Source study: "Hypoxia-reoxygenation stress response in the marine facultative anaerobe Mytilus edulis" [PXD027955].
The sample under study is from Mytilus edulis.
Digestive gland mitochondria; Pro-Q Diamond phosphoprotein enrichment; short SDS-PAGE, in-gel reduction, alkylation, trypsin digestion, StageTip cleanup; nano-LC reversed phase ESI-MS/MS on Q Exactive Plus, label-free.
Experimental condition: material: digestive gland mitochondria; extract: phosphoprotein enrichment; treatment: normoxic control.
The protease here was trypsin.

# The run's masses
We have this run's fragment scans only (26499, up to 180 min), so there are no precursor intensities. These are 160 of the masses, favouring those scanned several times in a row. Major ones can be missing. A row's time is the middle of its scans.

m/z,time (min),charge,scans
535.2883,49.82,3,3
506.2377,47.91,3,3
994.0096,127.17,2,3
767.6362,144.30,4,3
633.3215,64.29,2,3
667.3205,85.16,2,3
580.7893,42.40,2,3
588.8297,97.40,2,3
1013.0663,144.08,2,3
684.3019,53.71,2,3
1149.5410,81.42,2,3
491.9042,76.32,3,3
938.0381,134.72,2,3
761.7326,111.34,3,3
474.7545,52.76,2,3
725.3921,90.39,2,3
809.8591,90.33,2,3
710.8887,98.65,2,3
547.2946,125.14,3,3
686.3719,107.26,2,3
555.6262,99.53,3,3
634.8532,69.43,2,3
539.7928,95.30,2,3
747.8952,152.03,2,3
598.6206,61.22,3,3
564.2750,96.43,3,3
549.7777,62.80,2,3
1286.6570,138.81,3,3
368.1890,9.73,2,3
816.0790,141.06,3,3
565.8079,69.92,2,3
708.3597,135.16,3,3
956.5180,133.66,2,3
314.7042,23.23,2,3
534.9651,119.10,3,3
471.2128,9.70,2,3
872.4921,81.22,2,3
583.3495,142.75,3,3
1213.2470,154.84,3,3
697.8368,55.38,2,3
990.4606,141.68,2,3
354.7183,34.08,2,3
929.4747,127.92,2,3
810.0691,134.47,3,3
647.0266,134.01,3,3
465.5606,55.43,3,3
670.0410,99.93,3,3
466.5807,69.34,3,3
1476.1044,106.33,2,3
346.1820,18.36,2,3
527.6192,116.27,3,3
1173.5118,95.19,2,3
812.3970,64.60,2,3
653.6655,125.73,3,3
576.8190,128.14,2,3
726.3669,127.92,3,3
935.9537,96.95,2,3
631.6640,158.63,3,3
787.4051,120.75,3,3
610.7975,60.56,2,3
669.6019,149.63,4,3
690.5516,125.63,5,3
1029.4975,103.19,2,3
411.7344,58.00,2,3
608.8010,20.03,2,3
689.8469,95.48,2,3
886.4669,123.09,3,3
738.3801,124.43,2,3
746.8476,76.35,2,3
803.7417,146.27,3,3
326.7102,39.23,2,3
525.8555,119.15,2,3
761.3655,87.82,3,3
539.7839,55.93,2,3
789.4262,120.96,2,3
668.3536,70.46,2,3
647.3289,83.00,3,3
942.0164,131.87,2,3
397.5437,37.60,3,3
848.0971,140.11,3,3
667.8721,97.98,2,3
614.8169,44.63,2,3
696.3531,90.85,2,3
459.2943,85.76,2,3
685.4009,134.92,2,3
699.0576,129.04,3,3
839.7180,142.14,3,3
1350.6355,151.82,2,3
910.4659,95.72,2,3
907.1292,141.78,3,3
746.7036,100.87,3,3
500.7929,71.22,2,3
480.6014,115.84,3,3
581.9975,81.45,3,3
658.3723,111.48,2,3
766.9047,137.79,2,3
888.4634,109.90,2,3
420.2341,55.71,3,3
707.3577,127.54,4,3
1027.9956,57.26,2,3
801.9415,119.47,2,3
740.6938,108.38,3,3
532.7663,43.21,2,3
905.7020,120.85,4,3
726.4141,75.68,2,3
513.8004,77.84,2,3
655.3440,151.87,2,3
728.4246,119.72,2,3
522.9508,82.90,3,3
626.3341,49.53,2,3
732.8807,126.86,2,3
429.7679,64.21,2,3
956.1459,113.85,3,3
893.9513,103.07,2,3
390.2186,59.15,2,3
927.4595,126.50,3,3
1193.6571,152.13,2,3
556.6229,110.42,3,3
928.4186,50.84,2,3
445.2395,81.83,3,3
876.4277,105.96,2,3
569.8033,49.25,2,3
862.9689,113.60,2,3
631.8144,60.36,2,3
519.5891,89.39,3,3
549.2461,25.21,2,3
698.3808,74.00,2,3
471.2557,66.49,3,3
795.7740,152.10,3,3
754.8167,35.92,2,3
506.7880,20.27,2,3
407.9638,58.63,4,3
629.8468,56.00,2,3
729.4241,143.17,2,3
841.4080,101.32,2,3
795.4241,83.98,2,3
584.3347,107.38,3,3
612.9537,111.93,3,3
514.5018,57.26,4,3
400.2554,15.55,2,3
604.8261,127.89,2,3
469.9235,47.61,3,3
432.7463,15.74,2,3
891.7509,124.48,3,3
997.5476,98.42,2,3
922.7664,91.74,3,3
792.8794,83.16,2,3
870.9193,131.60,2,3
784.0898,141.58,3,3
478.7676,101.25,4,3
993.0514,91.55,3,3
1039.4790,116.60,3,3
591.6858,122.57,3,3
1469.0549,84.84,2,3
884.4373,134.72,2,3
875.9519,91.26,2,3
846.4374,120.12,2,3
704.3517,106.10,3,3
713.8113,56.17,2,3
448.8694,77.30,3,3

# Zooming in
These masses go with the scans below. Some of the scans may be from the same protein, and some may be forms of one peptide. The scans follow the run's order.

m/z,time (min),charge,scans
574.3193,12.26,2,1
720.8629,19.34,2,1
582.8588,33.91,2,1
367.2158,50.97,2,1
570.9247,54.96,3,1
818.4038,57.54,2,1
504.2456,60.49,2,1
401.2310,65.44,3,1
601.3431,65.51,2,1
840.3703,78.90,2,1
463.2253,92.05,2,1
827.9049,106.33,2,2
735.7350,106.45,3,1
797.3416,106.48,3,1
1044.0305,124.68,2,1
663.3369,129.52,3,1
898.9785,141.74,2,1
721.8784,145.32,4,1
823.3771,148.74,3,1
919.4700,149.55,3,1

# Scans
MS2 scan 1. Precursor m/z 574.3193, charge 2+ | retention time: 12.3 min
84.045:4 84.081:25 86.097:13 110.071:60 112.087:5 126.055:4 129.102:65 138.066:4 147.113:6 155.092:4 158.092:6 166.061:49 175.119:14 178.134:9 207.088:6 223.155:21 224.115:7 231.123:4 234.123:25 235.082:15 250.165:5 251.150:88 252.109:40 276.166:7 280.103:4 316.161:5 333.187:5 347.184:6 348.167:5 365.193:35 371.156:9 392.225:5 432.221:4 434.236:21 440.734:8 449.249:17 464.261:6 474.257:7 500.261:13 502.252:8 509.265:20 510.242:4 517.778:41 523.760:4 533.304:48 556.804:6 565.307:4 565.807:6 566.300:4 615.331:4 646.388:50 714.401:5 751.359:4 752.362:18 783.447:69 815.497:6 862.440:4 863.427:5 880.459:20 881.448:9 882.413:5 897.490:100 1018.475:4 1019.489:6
Peak annotations: 175.12 is y1 +R, 333.19 is y3 +TG, 434.24 is y4 +T, 533.30 is y5 +V, 646.39 is y6 +L, 783.45 is y7 +H, 392.23 is y7++, 897.49 is y8 +N, 449.25 is y8++, 517.78 is y9++ +H, 251.15 is b2 +IH, 365.19 is b3 +N, 502.25 is b4 +H, 615.33 is b5 +L, 714.40 is b6 +V, 158.09 is y1-NH3, 316.16 is y3-NH3, 880.46 is y8-NH3, 440.73 is y8-NH3++, 509.27 is y9-NH3++, 347.18 is b3-H2O, 348.17 is b3-NH3, 223.16 is a2, 474.26 is a4, 565.81 is parent-NH3++, 224.12 is HN-CO internal, 252.11 is HN internal, 464.26 is NHLV internal, 86.10 is L/I immonium, 110.07 is H immonium, 112.09 is R-NH3 immonium
Proposed peptide: IHNHLVTTGR
Reliability: secure
Runners-up: none found
Protein: Glutathione peroxidase (MEDL_57120, A0A8S3UFQ4)

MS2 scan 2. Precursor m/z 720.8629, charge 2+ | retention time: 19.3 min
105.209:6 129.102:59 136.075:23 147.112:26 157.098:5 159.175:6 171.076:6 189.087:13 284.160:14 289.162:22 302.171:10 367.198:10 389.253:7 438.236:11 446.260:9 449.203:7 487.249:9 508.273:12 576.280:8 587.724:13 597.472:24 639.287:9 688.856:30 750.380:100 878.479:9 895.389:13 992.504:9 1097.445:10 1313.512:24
Peak annotations: 147.11 is y1 +K, 367.20 is y3 +GY, 438.24 is y4 +A, 750.38 is y8, 878.48 is y9 +K, 992.50 is y10 +N, 189.09 is b2 +TS, 302.17 is b3 +L, 449.20 is b4 +M[Oxidation], 129.10 is y1-H2O, 171.08 is b2-H2O, 284.16 is b3-H2O, 639.29 is b13-NH3++, 136.08 is Y immonium
Proposed peptide: TSLM[Oxidation]NKPGSAAGYK
Reliability: secure
Runners-up: none found
Protein: enoyl-CoA hydratase (MEDL_21747, A0A8S3RDS9)

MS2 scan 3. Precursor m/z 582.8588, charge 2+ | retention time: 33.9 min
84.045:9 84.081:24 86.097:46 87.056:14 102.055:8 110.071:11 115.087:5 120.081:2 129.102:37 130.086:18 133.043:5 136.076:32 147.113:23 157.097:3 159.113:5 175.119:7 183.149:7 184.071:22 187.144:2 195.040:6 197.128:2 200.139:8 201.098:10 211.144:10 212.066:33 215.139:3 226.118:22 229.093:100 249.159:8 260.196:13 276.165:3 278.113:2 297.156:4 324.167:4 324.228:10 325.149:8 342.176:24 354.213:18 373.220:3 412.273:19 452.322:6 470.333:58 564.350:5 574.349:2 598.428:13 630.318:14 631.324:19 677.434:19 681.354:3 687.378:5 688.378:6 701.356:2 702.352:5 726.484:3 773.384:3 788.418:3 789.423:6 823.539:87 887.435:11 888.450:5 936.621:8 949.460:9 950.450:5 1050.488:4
Peak annotations: 147.11 is y1 +K, 260.20 is y2 +L, 470.33 is y4 +PL, 598.43 is y5 +K, 726.48 is y6 +Q, 823.54 is y7 +P, 412.27 is y7++, 936.62 is y8 +L, 229.09 is b2 +NN, 342.18 is b3 +L, 129.10 is y1-H2O, 130.09 is y1-NH3, 452.32 is y4-H2O, 212.07 is b2-NH3, 324.17 is b3-H2O, 325.15 is b3-NH3, 87.06 is a1, 201.10 is a2, 574.35 is parent-NH3++, 183.15 is LP-CO internal, 211.14 is LP internal, 226.12 is PQ internal, 324.23 is PLL internal, 354.21 is PQK internal, 564.35 is PQKPL internal, 677.43 is PQKPLL internal, 84.05 is Q-NH3 immonium, 84.08 is K-NH3 immonium, 86.10 is L/I immonium
Proposed peptide: NNLPQKPLLK
Reliability: secure
Runners-up: none found
Protein: Uncharacterized protein (MEDL_68361, A0A8S3VGG7)

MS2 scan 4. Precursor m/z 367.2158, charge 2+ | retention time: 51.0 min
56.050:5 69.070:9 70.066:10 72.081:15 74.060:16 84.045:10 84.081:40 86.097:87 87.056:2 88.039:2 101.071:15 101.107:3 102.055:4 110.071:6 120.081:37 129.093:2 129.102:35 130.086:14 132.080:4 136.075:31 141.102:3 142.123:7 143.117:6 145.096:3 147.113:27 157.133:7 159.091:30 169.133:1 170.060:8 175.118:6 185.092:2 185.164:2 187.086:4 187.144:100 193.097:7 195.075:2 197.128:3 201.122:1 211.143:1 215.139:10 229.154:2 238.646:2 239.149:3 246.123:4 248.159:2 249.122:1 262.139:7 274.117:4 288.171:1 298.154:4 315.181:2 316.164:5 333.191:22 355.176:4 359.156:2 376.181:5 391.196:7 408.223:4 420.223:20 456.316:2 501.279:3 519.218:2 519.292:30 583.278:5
Peak annotations: no assignments
Proposed peptide: no reliable match

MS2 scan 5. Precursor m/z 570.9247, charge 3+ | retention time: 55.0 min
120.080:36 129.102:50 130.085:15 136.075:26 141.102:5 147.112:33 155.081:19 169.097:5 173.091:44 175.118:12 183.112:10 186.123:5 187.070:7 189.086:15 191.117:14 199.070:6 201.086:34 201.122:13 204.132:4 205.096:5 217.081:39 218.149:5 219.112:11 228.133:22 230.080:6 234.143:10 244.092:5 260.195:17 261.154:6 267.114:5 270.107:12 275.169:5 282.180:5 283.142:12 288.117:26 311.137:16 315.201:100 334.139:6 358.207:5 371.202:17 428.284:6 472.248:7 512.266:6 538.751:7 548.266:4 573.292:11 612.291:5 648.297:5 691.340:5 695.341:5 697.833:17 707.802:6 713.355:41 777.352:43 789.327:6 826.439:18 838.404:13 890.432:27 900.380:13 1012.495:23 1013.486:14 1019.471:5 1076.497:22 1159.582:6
Peak annotations: 147.11 is y1 +K, 234.14 is y2 +S, 371.20 is y3 +H, 472.25 is y4 +T, 573.29 is y5 +T, 777.35 is y7 +GM[Oxidation], 890.43 is y8 +L, 1019.47 is y9 +E, 1076.50 is y10 +G, 538.75 is y10++, 612.29 is y11++ +F, 201.09 is b2 +AE, 288.12 is b3 +S, 129.10 is y1-H2O, 130.09 is y1-NH3, 713.36 is y7-CH4SO, 826.44 is y8-CH4SO, 1012.50 is y10-CH4SO, 270.11 is b3-H2O, 173.09 is a2, 334.14 is FGE internal, 120.08 is F immonium
Proposed peptide: AESEAFGELGM[Oxidation]TTHSK
Reliability: secure
Runners-up: none found
Protein: enoyl-CoA hydratase (MEDL_21747, A0A8S3RDS9)

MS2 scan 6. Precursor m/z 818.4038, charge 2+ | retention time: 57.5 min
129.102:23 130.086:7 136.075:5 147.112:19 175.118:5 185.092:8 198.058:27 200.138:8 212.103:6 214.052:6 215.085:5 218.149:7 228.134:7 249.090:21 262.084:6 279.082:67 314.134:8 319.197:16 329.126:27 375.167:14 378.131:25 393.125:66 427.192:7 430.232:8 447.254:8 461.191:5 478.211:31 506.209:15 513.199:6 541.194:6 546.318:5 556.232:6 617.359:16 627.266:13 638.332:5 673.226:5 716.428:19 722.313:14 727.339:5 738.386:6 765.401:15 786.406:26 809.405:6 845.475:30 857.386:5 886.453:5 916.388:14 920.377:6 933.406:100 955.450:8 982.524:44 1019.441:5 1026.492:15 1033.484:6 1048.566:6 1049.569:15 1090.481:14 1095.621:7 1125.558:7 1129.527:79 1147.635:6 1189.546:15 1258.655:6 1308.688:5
Peak annotations: 147.11 is y1 +K, 218.15 is y2 +A, 319.20 is y3 +T, 447.25 is y4 +Q, 546.32 is y5 +V, 617.36 is y6 +A, 716.43 is y7 +V, 845.48 is y8 +E, 982.52 is y9 +H, 1095.62 is y10 +L, 249.09 is b2 +TM[Oxidation], 378.13 is b3 +E, 541.19 is b4 +Y, 920.38 is b7 +LHE, 1019.44 is b8 +V, 1090.48 is b9 +A, 1189.55 is b10 +V, 129.10 is y1-H2O, 130.09 is y1-NH3, 200.14 is y2-H2O, 430.23 is y4-NH3, 185.09 is b2-CH4SO, 314.13 is b3-CH4SO, 727.34 is b6-CH4SO, 955.45 is b8-CH4SO, 1125.56 is b10-CH4SO, 513.20 is a4, 786.41 is parent-CH4SO++, 809.41 is parent-H2O++, 136.08 is Y immonium
Proposed peptide: TM[Oxidation]EYLHEVAVQTAK
Reliability: secure
Runners-up: none found
Protein: enoyl-CoA hydratase (MEDL_21747, A0A8S3RDS9)
Probable co-eluting peptide: M[Oxidation]MNIPVPNSQEAC[Carbamidomethyl]K/2 at m/z 817.87, with 279.08 is b2, 393.13 is b3, 506.21 is b4, 722.31 is y6, 933.41 is y8, 1129.53 is y10

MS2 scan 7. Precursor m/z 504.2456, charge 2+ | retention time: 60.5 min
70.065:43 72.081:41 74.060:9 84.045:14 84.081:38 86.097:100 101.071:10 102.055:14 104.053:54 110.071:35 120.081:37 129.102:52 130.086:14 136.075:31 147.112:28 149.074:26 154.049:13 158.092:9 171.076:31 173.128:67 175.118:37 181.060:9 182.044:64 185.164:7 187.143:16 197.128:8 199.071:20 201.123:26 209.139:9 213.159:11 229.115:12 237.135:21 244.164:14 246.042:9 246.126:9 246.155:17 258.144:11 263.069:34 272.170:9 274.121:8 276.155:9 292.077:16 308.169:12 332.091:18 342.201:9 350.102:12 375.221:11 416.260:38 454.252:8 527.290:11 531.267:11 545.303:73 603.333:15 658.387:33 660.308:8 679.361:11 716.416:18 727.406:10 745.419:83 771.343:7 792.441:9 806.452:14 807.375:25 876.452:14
Peak annotations: 175.12 is y1 +R, 246.16 is y2 +A, 416.26 is y4 +GL, 545.30 is y5 +E, 658.39 is y6 +I, 745.42 is y7 +S, 263.07 is b2 +DM[Oxidation], 350.10 is b3 +S, 158.09 is y1-NH3, 527.29 is y5-H2O, 727.41 is y7-H2O, 199.07 is b2-CH4SO, 332.09 is b3-H2O, 84.05 is E-H2O immonium, 86.10 is L/I immonium, 102.06 is E immonium, 104.05 is M immonium
Proposed peptide: DM[Oxidation]SIEGLAR
Reliability: secure
Runners-up: none found
Protein: enoyl-CoA hydratase (MEDL_21747, A0A8S3RDS9)

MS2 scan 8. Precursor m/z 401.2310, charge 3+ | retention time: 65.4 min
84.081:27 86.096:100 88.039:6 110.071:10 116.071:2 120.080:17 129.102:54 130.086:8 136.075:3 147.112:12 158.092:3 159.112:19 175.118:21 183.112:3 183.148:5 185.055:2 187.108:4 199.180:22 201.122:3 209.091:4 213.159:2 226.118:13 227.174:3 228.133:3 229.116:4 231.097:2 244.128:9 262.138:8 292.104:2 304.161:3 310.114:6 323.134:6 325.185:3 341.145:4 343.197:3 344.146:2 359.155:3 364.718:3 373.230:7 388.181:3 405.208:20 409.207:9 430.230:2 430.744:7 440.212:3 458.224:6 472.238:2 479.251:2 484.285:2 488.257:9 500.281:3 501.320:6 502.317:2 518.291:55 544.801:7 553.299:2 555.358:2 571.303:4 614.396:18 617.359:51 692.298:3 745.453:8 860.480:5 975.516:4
Peak annotations: 175.12 is y1 +R, 304.16 is y2 +E, 405.21 is y3 +T, 518.29 is y4 +L, 617.36 is y5 +V, 745.45 is y6 +K, 373.23 is y6++, 860.48 is y7 +D, 430.74 is y7++, 488.26 is y8++ +D, 544.80 is y9++ +L, 227.17 is b2 +LL, 158.09 is y1-NH3, 388.18 is y3-NH3, 500.28 is y4-H2O, 364.72 is y6-NH3++, 479.25 is y8-H2O++, 199.18 is a2, 201.12 is LD-CO internal, 213.16 is VL internal, 229.12 is LD internal, 231.10 is TE internal, 244.13 is DK internal, 343.20 is DKV internal, 344.15 is LDD internal, 359.16 is DDK internal, 458.22 is DDKV internal, 472.24 is LDDK internal, 84.08 is K-NH3 immonium, 86.10 is L/I immonium, 88.04 is D immonium
Proposed peptide: LLDDKVLTER
Reliability: secure
Runners-up: none found
Protein: Uncharacterized protein (MEDL_9307, A0A8S3QBP9)

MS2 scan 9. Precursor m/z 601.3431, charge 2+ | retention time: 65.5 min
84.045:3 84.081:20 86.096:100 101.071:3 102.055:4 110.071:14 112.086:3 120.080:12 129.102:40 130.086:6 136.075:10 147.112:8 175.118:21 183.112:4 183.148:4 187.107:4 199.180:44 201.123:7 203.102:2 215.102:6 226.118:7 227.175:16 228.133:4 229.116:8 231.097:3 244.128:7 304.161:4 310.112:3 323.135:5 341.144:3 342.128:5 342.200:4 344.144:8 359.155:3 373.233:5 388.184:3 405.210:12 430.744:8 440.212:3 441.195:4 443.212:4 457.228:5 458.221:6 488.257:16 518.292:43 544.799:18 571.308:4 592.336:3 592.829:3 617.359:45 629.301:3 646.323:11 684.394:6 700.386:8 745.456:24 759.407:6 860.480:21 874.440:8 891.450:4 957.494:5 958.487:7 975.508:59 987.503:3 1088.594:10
The same neutral mass as scan 8, at another charge and at about the same time. Shared peaks include that scan's y4, y5, y6, y6++, y7, y7++, y8++ and y9++.
Peak annotations: 175.12 is y1 +R, 304.16 is y2 +E, 405.21 is y3 +T, 518.29 is y4 +L, 617.36 is y5 +V, 745.46 is y6 +K, 373.23 is y6++, 860.48 is y7 +D, 430.74 is y7++, 975.51 is y8 +D, 488.26 is y8++, 1088.59 is y9 +L, 544.80 is y9++, 227.18 is b2 +LL, 342.20 is b3 +D, 457.23 is b4 +D, 684.39 is b6 +KV, 388.18 is y3-NH3, 957.49 is y8-H2O, 958.49 is y8-NH3, 199.18 is a2, 592.34 is parent-H2O++, 592.83 is parent-NH3++, 201.12 is LD-CO internal, 203.10 is TE-CO internal, 229.12 is LD internal, 231.10 is TE internal, 244.13 is DK internal, 344.14 is LDD internal, 359.16 is DDK internal, 458.22 is DDKV internal, 84.05 is E-H2O immonium, 84.08 is K-NH3 immonium, 86.10 is L/I immonium, 102.06 is E immonium, 112.09 is R-NH3 immonium
Proposed peptide: LLDDKVLTER
Reliability: secure
Runners-up: none found
Protein: Uncharacterized protein (MEDL_9307, A0A8S3QBP9)

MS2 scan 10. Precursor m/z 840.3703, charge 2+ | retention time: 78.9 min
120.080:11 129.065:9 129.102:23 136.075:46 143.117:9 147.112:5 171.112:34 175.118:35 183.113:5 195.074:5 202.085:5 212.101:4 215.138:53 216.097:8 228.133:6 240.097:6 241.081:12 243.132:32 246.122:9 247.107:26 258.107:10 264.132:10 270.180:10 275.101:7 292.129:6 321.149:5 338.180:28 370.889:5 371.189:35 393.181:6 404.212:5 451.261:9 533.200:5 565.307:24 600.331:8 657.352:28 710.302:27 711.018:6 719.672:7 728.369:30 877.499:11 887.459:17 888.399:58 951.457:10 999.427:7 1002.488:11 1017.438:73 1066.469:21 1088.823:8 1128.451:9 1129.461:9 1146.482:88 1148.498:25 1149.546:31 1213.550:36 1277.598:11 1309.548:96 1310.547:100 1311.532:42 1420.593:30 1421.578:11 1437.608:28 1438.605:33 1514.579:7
Peak annotations: 175.12 is y1 +R, 338.18 is y2 +Y, 451.26 is y3 +L, 565.31 is y4 +N, 728.37 is y5 +Y, 888.40 is y6 +C[Carbamidomethyl], 1017.44 is y7 +E, 1146.48 is y8 +E, 1309.55 is y9 +Y, 1437.61 is y10 +Q, 243.13 is b2 +LE, 371.19 is b3 +Q, 999.43 is y7-H2O, 1129.46 is y8-NH3, 1420.59 is y10-NH3, 710.30 is y10-H2O++, 215.14 is a2, 228.13 is NL internal, 240.10 is EQ-H2O internal, 258.11 is EQ internal, 264.13 is QY-CO internal, 292.13 is QY internal, 136.08 is Y immonium, 1310.55 is y9 M+1, 1438.61 is y10 M+1
Proposed peptide: LEQYEEC[Carbamidomethyl]YNLYR
Reliability: secure
Runners-up: none found
Protein: Signal recognition particle subunit SRP72 (MEDL_68478, A0A8S3VH05)

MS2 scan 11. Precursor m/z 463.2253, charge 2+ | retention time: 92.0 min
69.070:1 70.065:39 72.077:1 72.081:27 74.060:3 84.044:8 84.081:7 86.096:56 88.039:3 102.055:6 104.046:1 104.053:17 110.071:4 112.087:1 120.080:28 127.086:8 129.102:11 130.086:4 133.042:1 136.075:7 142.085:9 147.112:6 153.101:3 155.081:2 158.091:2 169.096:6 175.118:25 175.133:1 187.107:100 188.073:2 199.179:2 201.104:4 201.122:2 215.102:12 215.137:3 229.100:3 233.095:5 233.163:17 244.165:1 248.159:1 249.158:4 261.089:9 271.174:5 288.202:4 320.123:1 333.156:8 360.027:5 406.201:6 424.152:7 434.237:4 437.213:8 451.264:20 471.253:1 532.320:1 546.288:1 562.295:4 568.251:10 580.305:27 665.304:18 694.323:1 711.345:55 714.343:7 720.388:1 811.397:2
Peak annotations: 175.12 is y1 +R, 288.20 is y2 +L, 451.26 is y3 +Y, 580.31 is y4 +E, 711.35 is y5 +M, 215.10 is b2 +DV, 158.09 is y1-NH3, 271.17 is y2-NH3, 434.24 is y3-NH3, 562.30 is y4-H2O, 694.32 is y5-NH3, 88.04 is a1, 187.11 is a2, 233.10 is ME-CO internal, 261.09 is ME internal, 424.15 is MEY internal, 72.08 is V immonium, 84.04 is E-H2O immonium, 86.10 is L/I immonium, 102.06 is E immonium, 104.05 is M immonium, 112.09 is R-NH3 immonium, 136.08 is Y immonium
Proposed peptide: DVMEYLR
Reliability: secure
Runners-up: none found
Protein: Uncharacterized protein (MEDL_44319, A0A8S3TJ10)

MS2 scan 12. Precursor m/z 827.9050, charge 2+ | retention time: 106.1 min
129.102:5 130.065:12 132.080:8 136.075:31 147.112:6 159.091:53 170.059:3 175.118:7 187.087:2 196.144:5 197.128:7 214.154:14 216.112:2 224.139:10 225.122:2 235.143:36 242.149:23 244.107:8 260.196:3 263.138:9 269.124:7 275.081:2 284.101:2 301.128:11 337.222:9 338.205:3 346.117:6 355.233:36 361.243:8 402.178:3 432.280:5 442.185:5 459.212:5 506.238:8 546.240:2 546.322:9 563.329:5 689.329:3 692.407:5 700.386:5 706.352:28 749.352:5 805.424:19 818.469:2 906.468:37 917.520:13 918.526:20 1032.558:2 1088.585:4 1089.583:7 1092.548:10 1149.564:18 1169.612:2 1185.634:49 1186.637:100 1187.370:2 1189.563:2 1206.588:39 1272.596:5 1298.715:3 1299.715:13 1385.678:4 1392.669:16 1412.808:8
Peak annotations: 147.11 is y1 +K, 260.20 is y2 +L, 361.24 is y3 +T, 432.28 is y4 +A, 546.32 is y5 +N, 706.35 is y6 +C[Carbamidomethyl], 805.42 is y7 +V, 906.47 is y8 +T, 1092.55 is y9 +W, 1149.56 is y10 +G, 1206.59 is y11 +G, 1392.67 is y12 +W, 263.14 is b2 +YV, 506.24 is b4 +WG, 129.10 is y1-H2O, 689.33 is y6-NH3, 1189.56 is y11-NH3, 235.14 is a2, 216.11 is WG-CO internal, 244.11 is WG internal, 275.08 is C[Carbamidomethyl]N internal, 301.13 is WGG internal, 346.12 is C[Carbamidomethyl]NA internal, 402.18 is GGWT internal, 136.08 is Y immonium, 159.09 is W immonium
Proposed peptide: YVWGGWTVC[Carbamidomethyl]NATLK
Reliability: secure
Runners-up: none found
Protein: Cytochrome b (CYTB, A0A2U8XIS1)
Probable co-eluting peptide: QLLLPGNPQGTFLVR/2 at m/z 826.98, with 175.12 is y1, 242.15 is b2, 355.23 is b3, 692.41 is y6, 917.52 is y8, 1088.59 is y10, 1185.63 is y11, 1298.72 is y12

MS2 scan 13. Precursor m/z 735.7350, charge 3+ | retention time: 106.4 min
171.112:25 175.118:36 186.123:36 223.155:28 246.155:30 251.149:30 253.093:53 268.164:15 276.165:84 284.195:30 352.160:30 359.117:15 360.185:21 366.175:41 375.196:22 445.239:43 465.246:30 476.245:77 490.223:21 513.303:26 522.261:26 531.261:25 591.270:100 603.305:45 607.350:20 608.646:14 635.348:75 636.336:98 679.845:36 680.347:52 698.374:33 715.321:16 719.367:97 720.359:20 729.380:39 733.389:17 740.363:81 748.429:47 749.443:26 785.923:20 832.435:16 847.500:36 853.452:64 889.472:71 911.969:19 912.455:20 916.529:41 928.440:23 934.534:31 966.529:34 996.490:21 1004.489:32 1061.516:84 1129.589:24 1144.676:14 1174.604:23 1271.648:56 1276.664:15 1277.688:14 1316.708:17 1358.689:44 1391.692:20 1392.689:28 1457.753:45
Peak annotations: 175.12 is y1 +R, 276.17 is y2 +T, 476.25 is y4 +AE, 591.27 is y5 +D, 719.37 is y6 +K, 360.19 is y6++, 889.47 is y8 +GL, 445.24 is y8++, 1004.49 is y9 +D, 1061.52 is y10 +G, 531.26 is y10++, 1174.60 is y11 +L, 1271.65 is y12 +P, 636.34 is y12++, 1358.69 is y13 +S, 679.85 is y13++, 1457.75 is y14 +V, 729.38 is y14++, 785.92 is y15++ +I, 911.97 is y17++ +DH, 171.11 is b2 +IG, 284.20 is b3 +L, 635.35 is b6 +VDH, 748.43 is b7 +I, 847.50 is b8 +V, 934.53 is b9 +S, 1144.68 is b11 +PL, 1316.71 is b13 +GD, 522.26 is y10-H2O++, 916.53 is b9-H2O, 607.35 is a6, 223.16 is HI-CO internal, 251.15 is HI internal, 253.09 is DH internal, 268.16 is PLG internal, 352.16 is VDH internal, 366.18 is DHI internal, 465.25 is LVDH internal, 680.35 is y13++ M+1
Proposed peptide: IGLVDHIVSPLGDGLKDAETR
Reliability: secure
Runners-up: none found
Protein: enoyl-CoA hydratase (MEDL_21747, A0A8S3RDS9)
Probable co-eluting peptide: NVKDENIDFYIIHLDEAR/3 at m/z 735.37, with 246.16 is y2, 375.20 is y3, 490.22 is y4, 603.31 is y5, 740.36 is y6, 853.45 is y7, 966.53 is y8, 1129.59 is y9, 1276.66 is y10, 1391.69 is y11

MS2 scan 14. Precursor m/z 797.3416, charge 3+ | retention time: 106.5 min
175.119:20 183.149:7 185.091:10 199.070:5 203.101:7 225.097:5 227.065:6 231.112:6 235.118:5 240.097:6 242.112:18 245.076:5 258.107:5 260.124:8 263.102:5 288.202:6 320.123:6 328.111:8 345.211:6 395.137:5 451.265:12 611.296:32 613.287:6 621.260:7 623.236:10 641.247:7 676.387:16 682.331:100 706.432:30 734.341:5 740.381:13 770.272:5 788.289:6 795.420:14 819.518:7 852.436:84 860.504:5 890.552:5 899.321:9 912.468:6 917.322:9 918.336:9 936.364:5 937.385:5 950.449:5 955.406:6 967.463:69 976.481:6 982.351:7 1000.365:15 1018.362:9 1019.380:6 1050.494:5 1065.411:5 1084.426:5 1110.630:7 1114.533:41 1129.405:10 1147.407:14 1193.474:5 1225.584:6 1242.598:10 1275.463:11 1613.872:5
Peak annotations: 175.12 is y1 +R, 288.20 is y2 +L, 451.27 is y3 +Y, 611.30 is y4 +C[Carbamidomethyl], 682.33 is y5 +A, 795.42 is y6 +I, 852.44 is y7 +G, 967.46 is y8 +D, 1114.53 is y9 +F, 1242.60 is y10 +Q, 245.08 is b2 +ED, 641.25 is b6, 788.29 is b7 +M[Oxidation], 917.32 is b8 +E, 1018.36 is b9 +T, 1147.41 is b10 +E, 1275.46 is b11 +Q, 950.45 is y8-NH3, 1225.58 is y10-NH3, 613.29 is y10-NH3++, 227.07 is b2-H2O, 328.11 is b3-H2O, 623.24 is b6-H2O, 770.27 is b7-H2O, 899.32 is b8-H2O, 1000.37 is b9-H2O, 1129.41 is b10-H2O, 225.10 is SH internal, 240.10 is EQ-H2O internal, 242.11 is TAS-H2O internal, 258.11 is EQ internal, 260.12 is TAS internal, 263.10 is FD internal, 320.12 is FDG internal, 395.14 is AC[Carbamidomethyl]Y internal
Proposed peptide: EDTASHM[Oxidation]ETEQFDGIAC[Carbamidomethyl]YLR with an M+1 precursor
Reliability: secure
Runners-up: none found
Protein: Uncharacterized protein (MEDL_44319, A0A8S3TJ10)

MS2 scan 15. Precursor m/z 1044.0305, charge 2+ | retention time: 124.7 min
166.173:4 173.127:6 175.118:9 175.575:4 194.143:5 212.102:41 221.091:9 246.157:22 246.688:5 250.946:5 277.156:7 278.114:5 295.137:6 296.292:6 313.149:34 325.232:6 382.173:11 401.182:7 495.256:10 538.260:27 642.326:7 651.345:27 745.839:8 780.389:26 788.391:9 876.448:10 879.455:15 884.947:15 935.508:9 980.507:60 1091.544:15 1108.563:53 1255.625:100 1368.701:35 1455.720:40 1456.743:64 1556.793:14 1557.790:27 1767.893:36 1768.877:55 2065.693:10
Peak annotations: 175.12 is y1 +R, 246.16 is y2 +A, 538.26 is y4 +YE, 651.35 is y5 +L, 780.39 is y6 +E, 879.46 is y7 +V, 980.51 is y8 +T, 1108.56 is y9 +Q, 1255.63 is y10 +F, 1368.70 is y11 +L, 1556.79 is y13 +TS, 1767.89 is y15 +PN, 221.09 is b2 +YG, 1091.54 is y9-NH3, 212.10 is PN internal, 277.16 is LY internal, 295.14 is PNT-H2O internal, 313.15 is PNT internal
Proposed peptide: YGVPNTSLFQTVELYEAR
Reliability: secure
Runners-up: none found
Protein: Transgelin (MEDL_50287, A0A8S3UAI8)

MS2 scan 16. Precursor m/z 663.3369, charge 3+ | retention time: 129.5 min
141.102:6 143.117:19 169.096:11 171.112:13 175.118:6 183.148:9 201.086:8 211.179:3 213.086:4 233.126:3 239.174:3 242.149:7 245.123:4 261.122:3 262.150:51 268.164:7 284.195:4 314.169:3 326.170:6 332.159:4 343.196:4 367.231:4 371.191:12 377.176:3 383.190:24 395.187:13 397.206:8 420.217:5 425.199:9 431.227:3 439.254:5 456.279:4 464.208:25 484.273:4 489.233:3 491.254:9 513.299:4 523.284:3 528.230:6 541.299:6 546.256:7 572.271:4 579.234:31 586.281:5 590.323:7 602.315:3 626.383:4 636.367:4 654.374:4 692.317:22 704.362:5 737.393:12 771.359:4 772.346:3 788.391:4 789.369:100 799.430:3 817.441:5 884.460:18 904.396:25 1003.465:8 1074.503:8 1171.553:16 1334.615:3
Peak annotations: no assignments
Proposed peptide: no peptide assigned

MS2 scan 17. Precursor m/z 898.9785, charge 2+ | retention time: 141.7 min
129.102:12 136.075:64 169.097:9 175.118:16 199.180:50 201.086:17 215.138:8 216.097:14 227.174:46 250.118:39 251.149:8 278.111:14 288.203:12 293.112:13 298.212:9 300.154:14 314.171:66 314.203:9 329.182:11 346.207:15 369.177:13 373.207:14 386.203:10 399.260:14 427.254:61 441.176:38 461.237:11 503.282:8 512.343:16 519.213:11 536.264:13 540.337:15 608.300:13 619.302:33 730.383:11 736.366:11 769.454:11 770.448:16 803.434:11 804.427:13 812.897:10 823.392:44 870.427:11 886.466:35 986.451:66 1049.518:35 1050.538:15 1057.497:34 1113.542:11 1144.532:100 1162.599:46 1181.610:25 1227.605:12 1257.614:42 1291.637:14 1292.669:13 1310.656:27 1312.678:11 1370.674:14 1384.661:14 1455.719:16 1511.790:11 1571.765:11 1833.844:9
Peak annotations: 346.21 is y3 +QAK, 461.24 is y4 +D, 608.30 is y5 +F, 736.37 is y6 +Q, 823.39 is y7 +S, 986.45 is y8 +Y, 1057.50 is y9 +A, 1144.53 is y10 +S, 1257.61 is y11 +I, 1370.67 is y12 +L, 227.17 is b2 +IL, 298.21 is b3 +A, 427.25 is b4 +E, 540.34 is b5 +L, 129.10 is y1-H2O, 329.18 is y3-NH3, 199.18 is a2, 399.26 is a4, 512.34 is a5, 201.09 is AE internal, 216.10 is SQ internal, 314.17 is LAE internal, 136.08 is Y immonium
Proposed peptide: ILAELISAYSQFDQAK
Reliability: secure
Runners-up: none found
Protein: Signal recognition particle subunit SRP72 (MEDL_68478, A0A8S3VH05)

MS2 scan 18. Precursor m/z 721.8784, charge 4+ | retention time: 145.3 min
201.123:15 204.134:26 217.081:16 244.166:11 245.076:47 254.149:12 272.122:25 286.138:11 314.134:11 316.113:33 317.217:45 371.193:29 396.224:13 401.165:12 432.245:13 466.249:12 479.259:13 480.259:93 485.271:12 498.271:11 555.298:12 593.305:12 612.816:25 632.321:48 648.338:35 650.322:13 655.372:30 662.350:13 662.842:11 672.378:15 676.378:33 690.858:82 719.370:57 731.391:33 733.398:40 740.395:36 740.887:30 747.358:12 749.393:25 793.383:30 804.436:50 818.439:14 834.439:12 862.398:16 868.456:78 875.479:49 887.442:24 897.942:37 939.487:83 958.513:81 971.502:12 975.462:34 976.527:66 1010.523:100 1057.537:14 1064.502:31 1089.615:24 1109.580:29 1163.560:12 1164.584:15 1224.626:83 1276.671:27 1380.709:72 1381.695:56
Peak annotations: 204.13 is y2 +GK, 317.22 is y3 +L, 432.25 is y4 +D, 632.32 is y6 +AE, 731.39 is y7 +V, 868.46 is y8 +H, 939.49 is y9 +A, 1010.52 is y10 +A, 1109.58 is y11 +V, 555.30 is y11++, 1224.63 is y12 +D, 612.82 is y12++, 662.35 is y13++ +V, 1380.71 is y14 +G, 690.86 is y14++, 740.40 is y15++ +V, 897.94 is y18++ +ADE, 480.26 is b4, 676.38 is b6 +PV, 733.40 is b7 +G, 804.44 is b8 +A, 875.48 is b9 +A, 976.53 is b10 +T, 1089.62 is b11 +L, 958.51 is b10-H2O, 217.08 is DE-CO internal, 245.08 is DE internal, 254.15 is PVG internal, 272.12 is GVD internal, 286.14 is EVG internal, 316.11 is ADE internal, 371.19 is VGVD internal, 396.22 is PVGAA internal, 401.17 is DEVG internal
Proposed peptide: KFGFPVGAATLADEVGVDVAAHVAEDLGK with an M+1 precursor
Reliability: secure
Runners-up: none found
Protein: enoyl-CoA hydratase (MEDL_21747, A0A8S3RDS9)

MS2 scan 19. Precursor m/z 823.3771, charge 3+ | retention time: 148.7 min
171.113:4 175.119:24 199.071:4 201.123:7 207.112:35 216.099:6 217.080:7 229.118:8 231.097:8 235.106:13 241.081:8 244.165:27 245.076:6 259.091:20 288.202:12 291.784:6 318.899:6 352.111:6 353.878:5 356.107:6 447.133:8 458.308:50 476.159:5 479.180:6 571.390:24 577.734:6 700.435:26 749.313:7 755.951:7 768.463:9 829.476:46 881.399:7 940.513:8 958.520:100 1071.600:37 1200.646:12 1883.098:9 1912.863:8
Peak annotations: 175.12 is y1 +R, 288.20 is y2 +I, 458.31 is y4 +GI, 571.39 is y5 +L, 700.44 is y6 +E, 829.48 is y7 +E, 958.52 is y8 +E, 1071.60 is y9 +I, 1200.65 is y10 +E, 235.11 is b2 +SF, 479.18 is b4 +ED, 940.51 is y8-H2O, 207.11 is a2, 171.11 is LG internal, 199.07 is ES-H2O internal, 201.12 is VT internal, 217.08 is ES internal, 231.10 is TE internal, 241.08 is EE-H2O internal, 245.08 is ED internal, 259.09 is EE internal, 447.13 is DESD internal
Proposed peptide: SFEDESDVTEEEIEEELGIIR
Reliability: secure
Runners-up: none found
Protein: Signal recognition particle subunit SRP72 (MEDL_68478, A0A8S3VH05)

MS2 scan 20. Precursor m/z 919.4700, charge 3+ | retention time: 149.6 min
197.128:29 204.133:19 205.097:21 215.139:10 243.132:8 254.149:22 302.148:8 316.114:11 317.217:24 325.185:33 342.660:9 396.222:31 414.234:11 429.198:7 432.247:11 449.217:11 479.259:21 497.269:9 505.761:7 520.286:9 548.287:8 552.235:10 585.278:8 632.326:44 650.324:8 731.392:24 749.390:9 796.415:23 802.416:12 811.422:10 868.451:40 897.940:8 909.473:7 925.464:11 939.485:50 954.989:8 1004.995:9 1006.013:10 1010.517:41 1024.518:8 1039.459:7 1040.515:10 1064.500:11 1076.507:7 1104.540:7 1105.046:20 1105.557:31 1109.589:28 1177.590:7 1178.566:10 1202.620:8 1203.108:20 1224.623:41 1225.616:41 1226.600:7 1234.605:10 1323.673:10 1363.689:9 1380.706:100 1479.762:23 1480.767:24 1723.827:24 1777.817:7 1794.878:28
Peak annotations: 204.13 is y2 +GK, 317.22 is y3 +L, 432.25 is y4 +D, 632.33 is y6 +AE, 731.39 is y7 +V, 868.45 is y8 +H, 939.49 is y9 +A, 1010.52 is y10 +A, 505.76 is y10++, 1109.59 is y11 +V, 1224.62 is y12 +D, 1323.67 is y13 +V, 1380.71 is y14 +G, 1479.76 is y15 +V, 1723.83 is y17 +DE, 1794.88 is y18 +A, 897.94 is y18++, 1005.00 is y20++ +TL, 1040.52 is y21++ +A, 1104.54 is y23++ +GA, 1202.62 is y25++ +PV, 205.10 is b2 +FG, 449.22 is b4 +FP, 548.29 is b5 +V, 414.23 is y4-H2O, 1363.69 is y14-NH3, 796.42 is y16-NH3++, 520.29 is a5, 197.13 is PV internal, 215.14 is TL internal, 254.15 is PVG internal, 302.15 is GFP internal, 316.11 is ADE internal, 325.19 is PVGA internal, 396.22 is PVGAA internal, 429.20 is LADE internal, 497.27 is PVGAAT internal, 1105.05 is y23++ M+1, 1105.56 is y23++ M+2, 1225.62 is y12 M+1, 1480.77 is y15 M+1
Proposed peptide: FGFPVGAATLADEVGVDVAAHVAEDLGK with an M+1 precursor
Reliability: secure
Runners-up: none found
Protein: enoyl-CoA hydratase (MEDL_21747, A0A8S3RDS9)

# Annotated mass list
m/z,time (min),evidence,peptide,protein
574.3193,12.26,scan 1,IHNHLVTTGR,Glutathione peroxidase (A0A8S3UFQ4)
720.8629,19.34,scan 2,TSLM[Oxidation]NKPGSAAGYK,enoyl-CoA hydratase (A0A8S3RDS9)
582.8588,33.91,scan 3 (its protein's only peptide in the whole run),NNLPQKPLLK,Uncharacterized protein (A0A8S3VGG7) (rests on one peptide)
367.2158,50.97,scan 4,unknown,-
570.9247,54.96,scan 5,AESEAFGELGM[Oxidation]TTHSK,enoyl-CoA hydratase (A0A8S3RDS9)
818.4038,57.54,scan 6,TM[Oxidation]EYLHEVAVQTAK,enoyl-CoA hydratase (A0A8S3RDS9)
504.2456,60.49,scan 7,DM[Oxidation]SIEGLAR,enoyl-CoA hydratase (A0A8S3RDS9)
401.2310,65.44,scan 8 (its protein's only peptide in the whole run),LLDDKVLTER,Uncharacterized protein (A0A8S3QBP9) (rests on one peptide)
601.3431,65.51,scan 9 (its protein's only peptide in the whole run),LLDDKVLTER,Uncharacterized protein (A0A8S3QBP9) (rests on one peptide)
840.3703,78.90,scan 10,LEQYEEC[Carbamidomethyl]YNLYR,Signal recognition particle subunit SRP72 (A0A8S3VH05)
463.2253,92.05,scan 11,DVMEYLR,Uncharacterized protein (A0A8S3TJ10)
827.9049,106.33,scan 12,YVWGGWTVC[Carbamidomethyl]NATLK,CYTB
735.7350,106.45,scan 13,IGLVDHIVSPLGDGLKDAETR,enoyl-CoA hydratase (A0A8S3RDS9)
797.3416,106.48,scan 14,EDTASHM[Oxidation]ETEQFDGIAC[Carbamidomethyl]YLR with an M+1 precursor,Uncharacterized protein (A0A8S3TJ10)
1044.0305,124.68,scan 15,YGVPNTSLFQTVELYEAR,Transgelin (A0A8S3UAI8)
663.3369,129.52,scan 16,unknown,-
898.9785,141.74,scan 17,ILAELISAYSQFDQAK,Signal recognition particle subunit SRP72 (A0A8S3VH05)
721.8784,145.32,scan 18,KFGFPVGAATLADEVGVDVAAHVAEDLGK with an M+1 precursor,enoyl-CoA hydratase (A0A8S3RDS9)
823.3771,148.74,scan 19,SFEDESDVTEEEIEEELGIIR,Signal recognition particle subunit SRP72 (A0A8S3VH05)
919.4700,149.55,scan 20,FGFPVGAATLADEVGVDVAAHVAEDLGK with an M+1 precursor,enoyl-CoA hydratase (A0A8S3RDS9)

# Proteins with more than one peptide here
- Scans 2, 5, 6, 7, 13, 18 and 20: 7 peptides of enoyl-CoA hydratase (MEDL_21747, A0A8S3RDS9). These scans cover residues 214-248, 309-338, 392-400 and 536-564 of its 722 residues.
- Scans 10, 17 and 19: 3 peptides of Signal recognition particle subunit SRP72 (MEDL_68478, A0A8S3VH05). These scans cover residues 116-127, 203-223 and 477-492 of its 541 residues.
- Scans 11 and 14: 2 peptides of Uncharacterized protein (MEDL_44319, A0A8S3TJ10). These scans cover residues 312-338 of its 525 residues.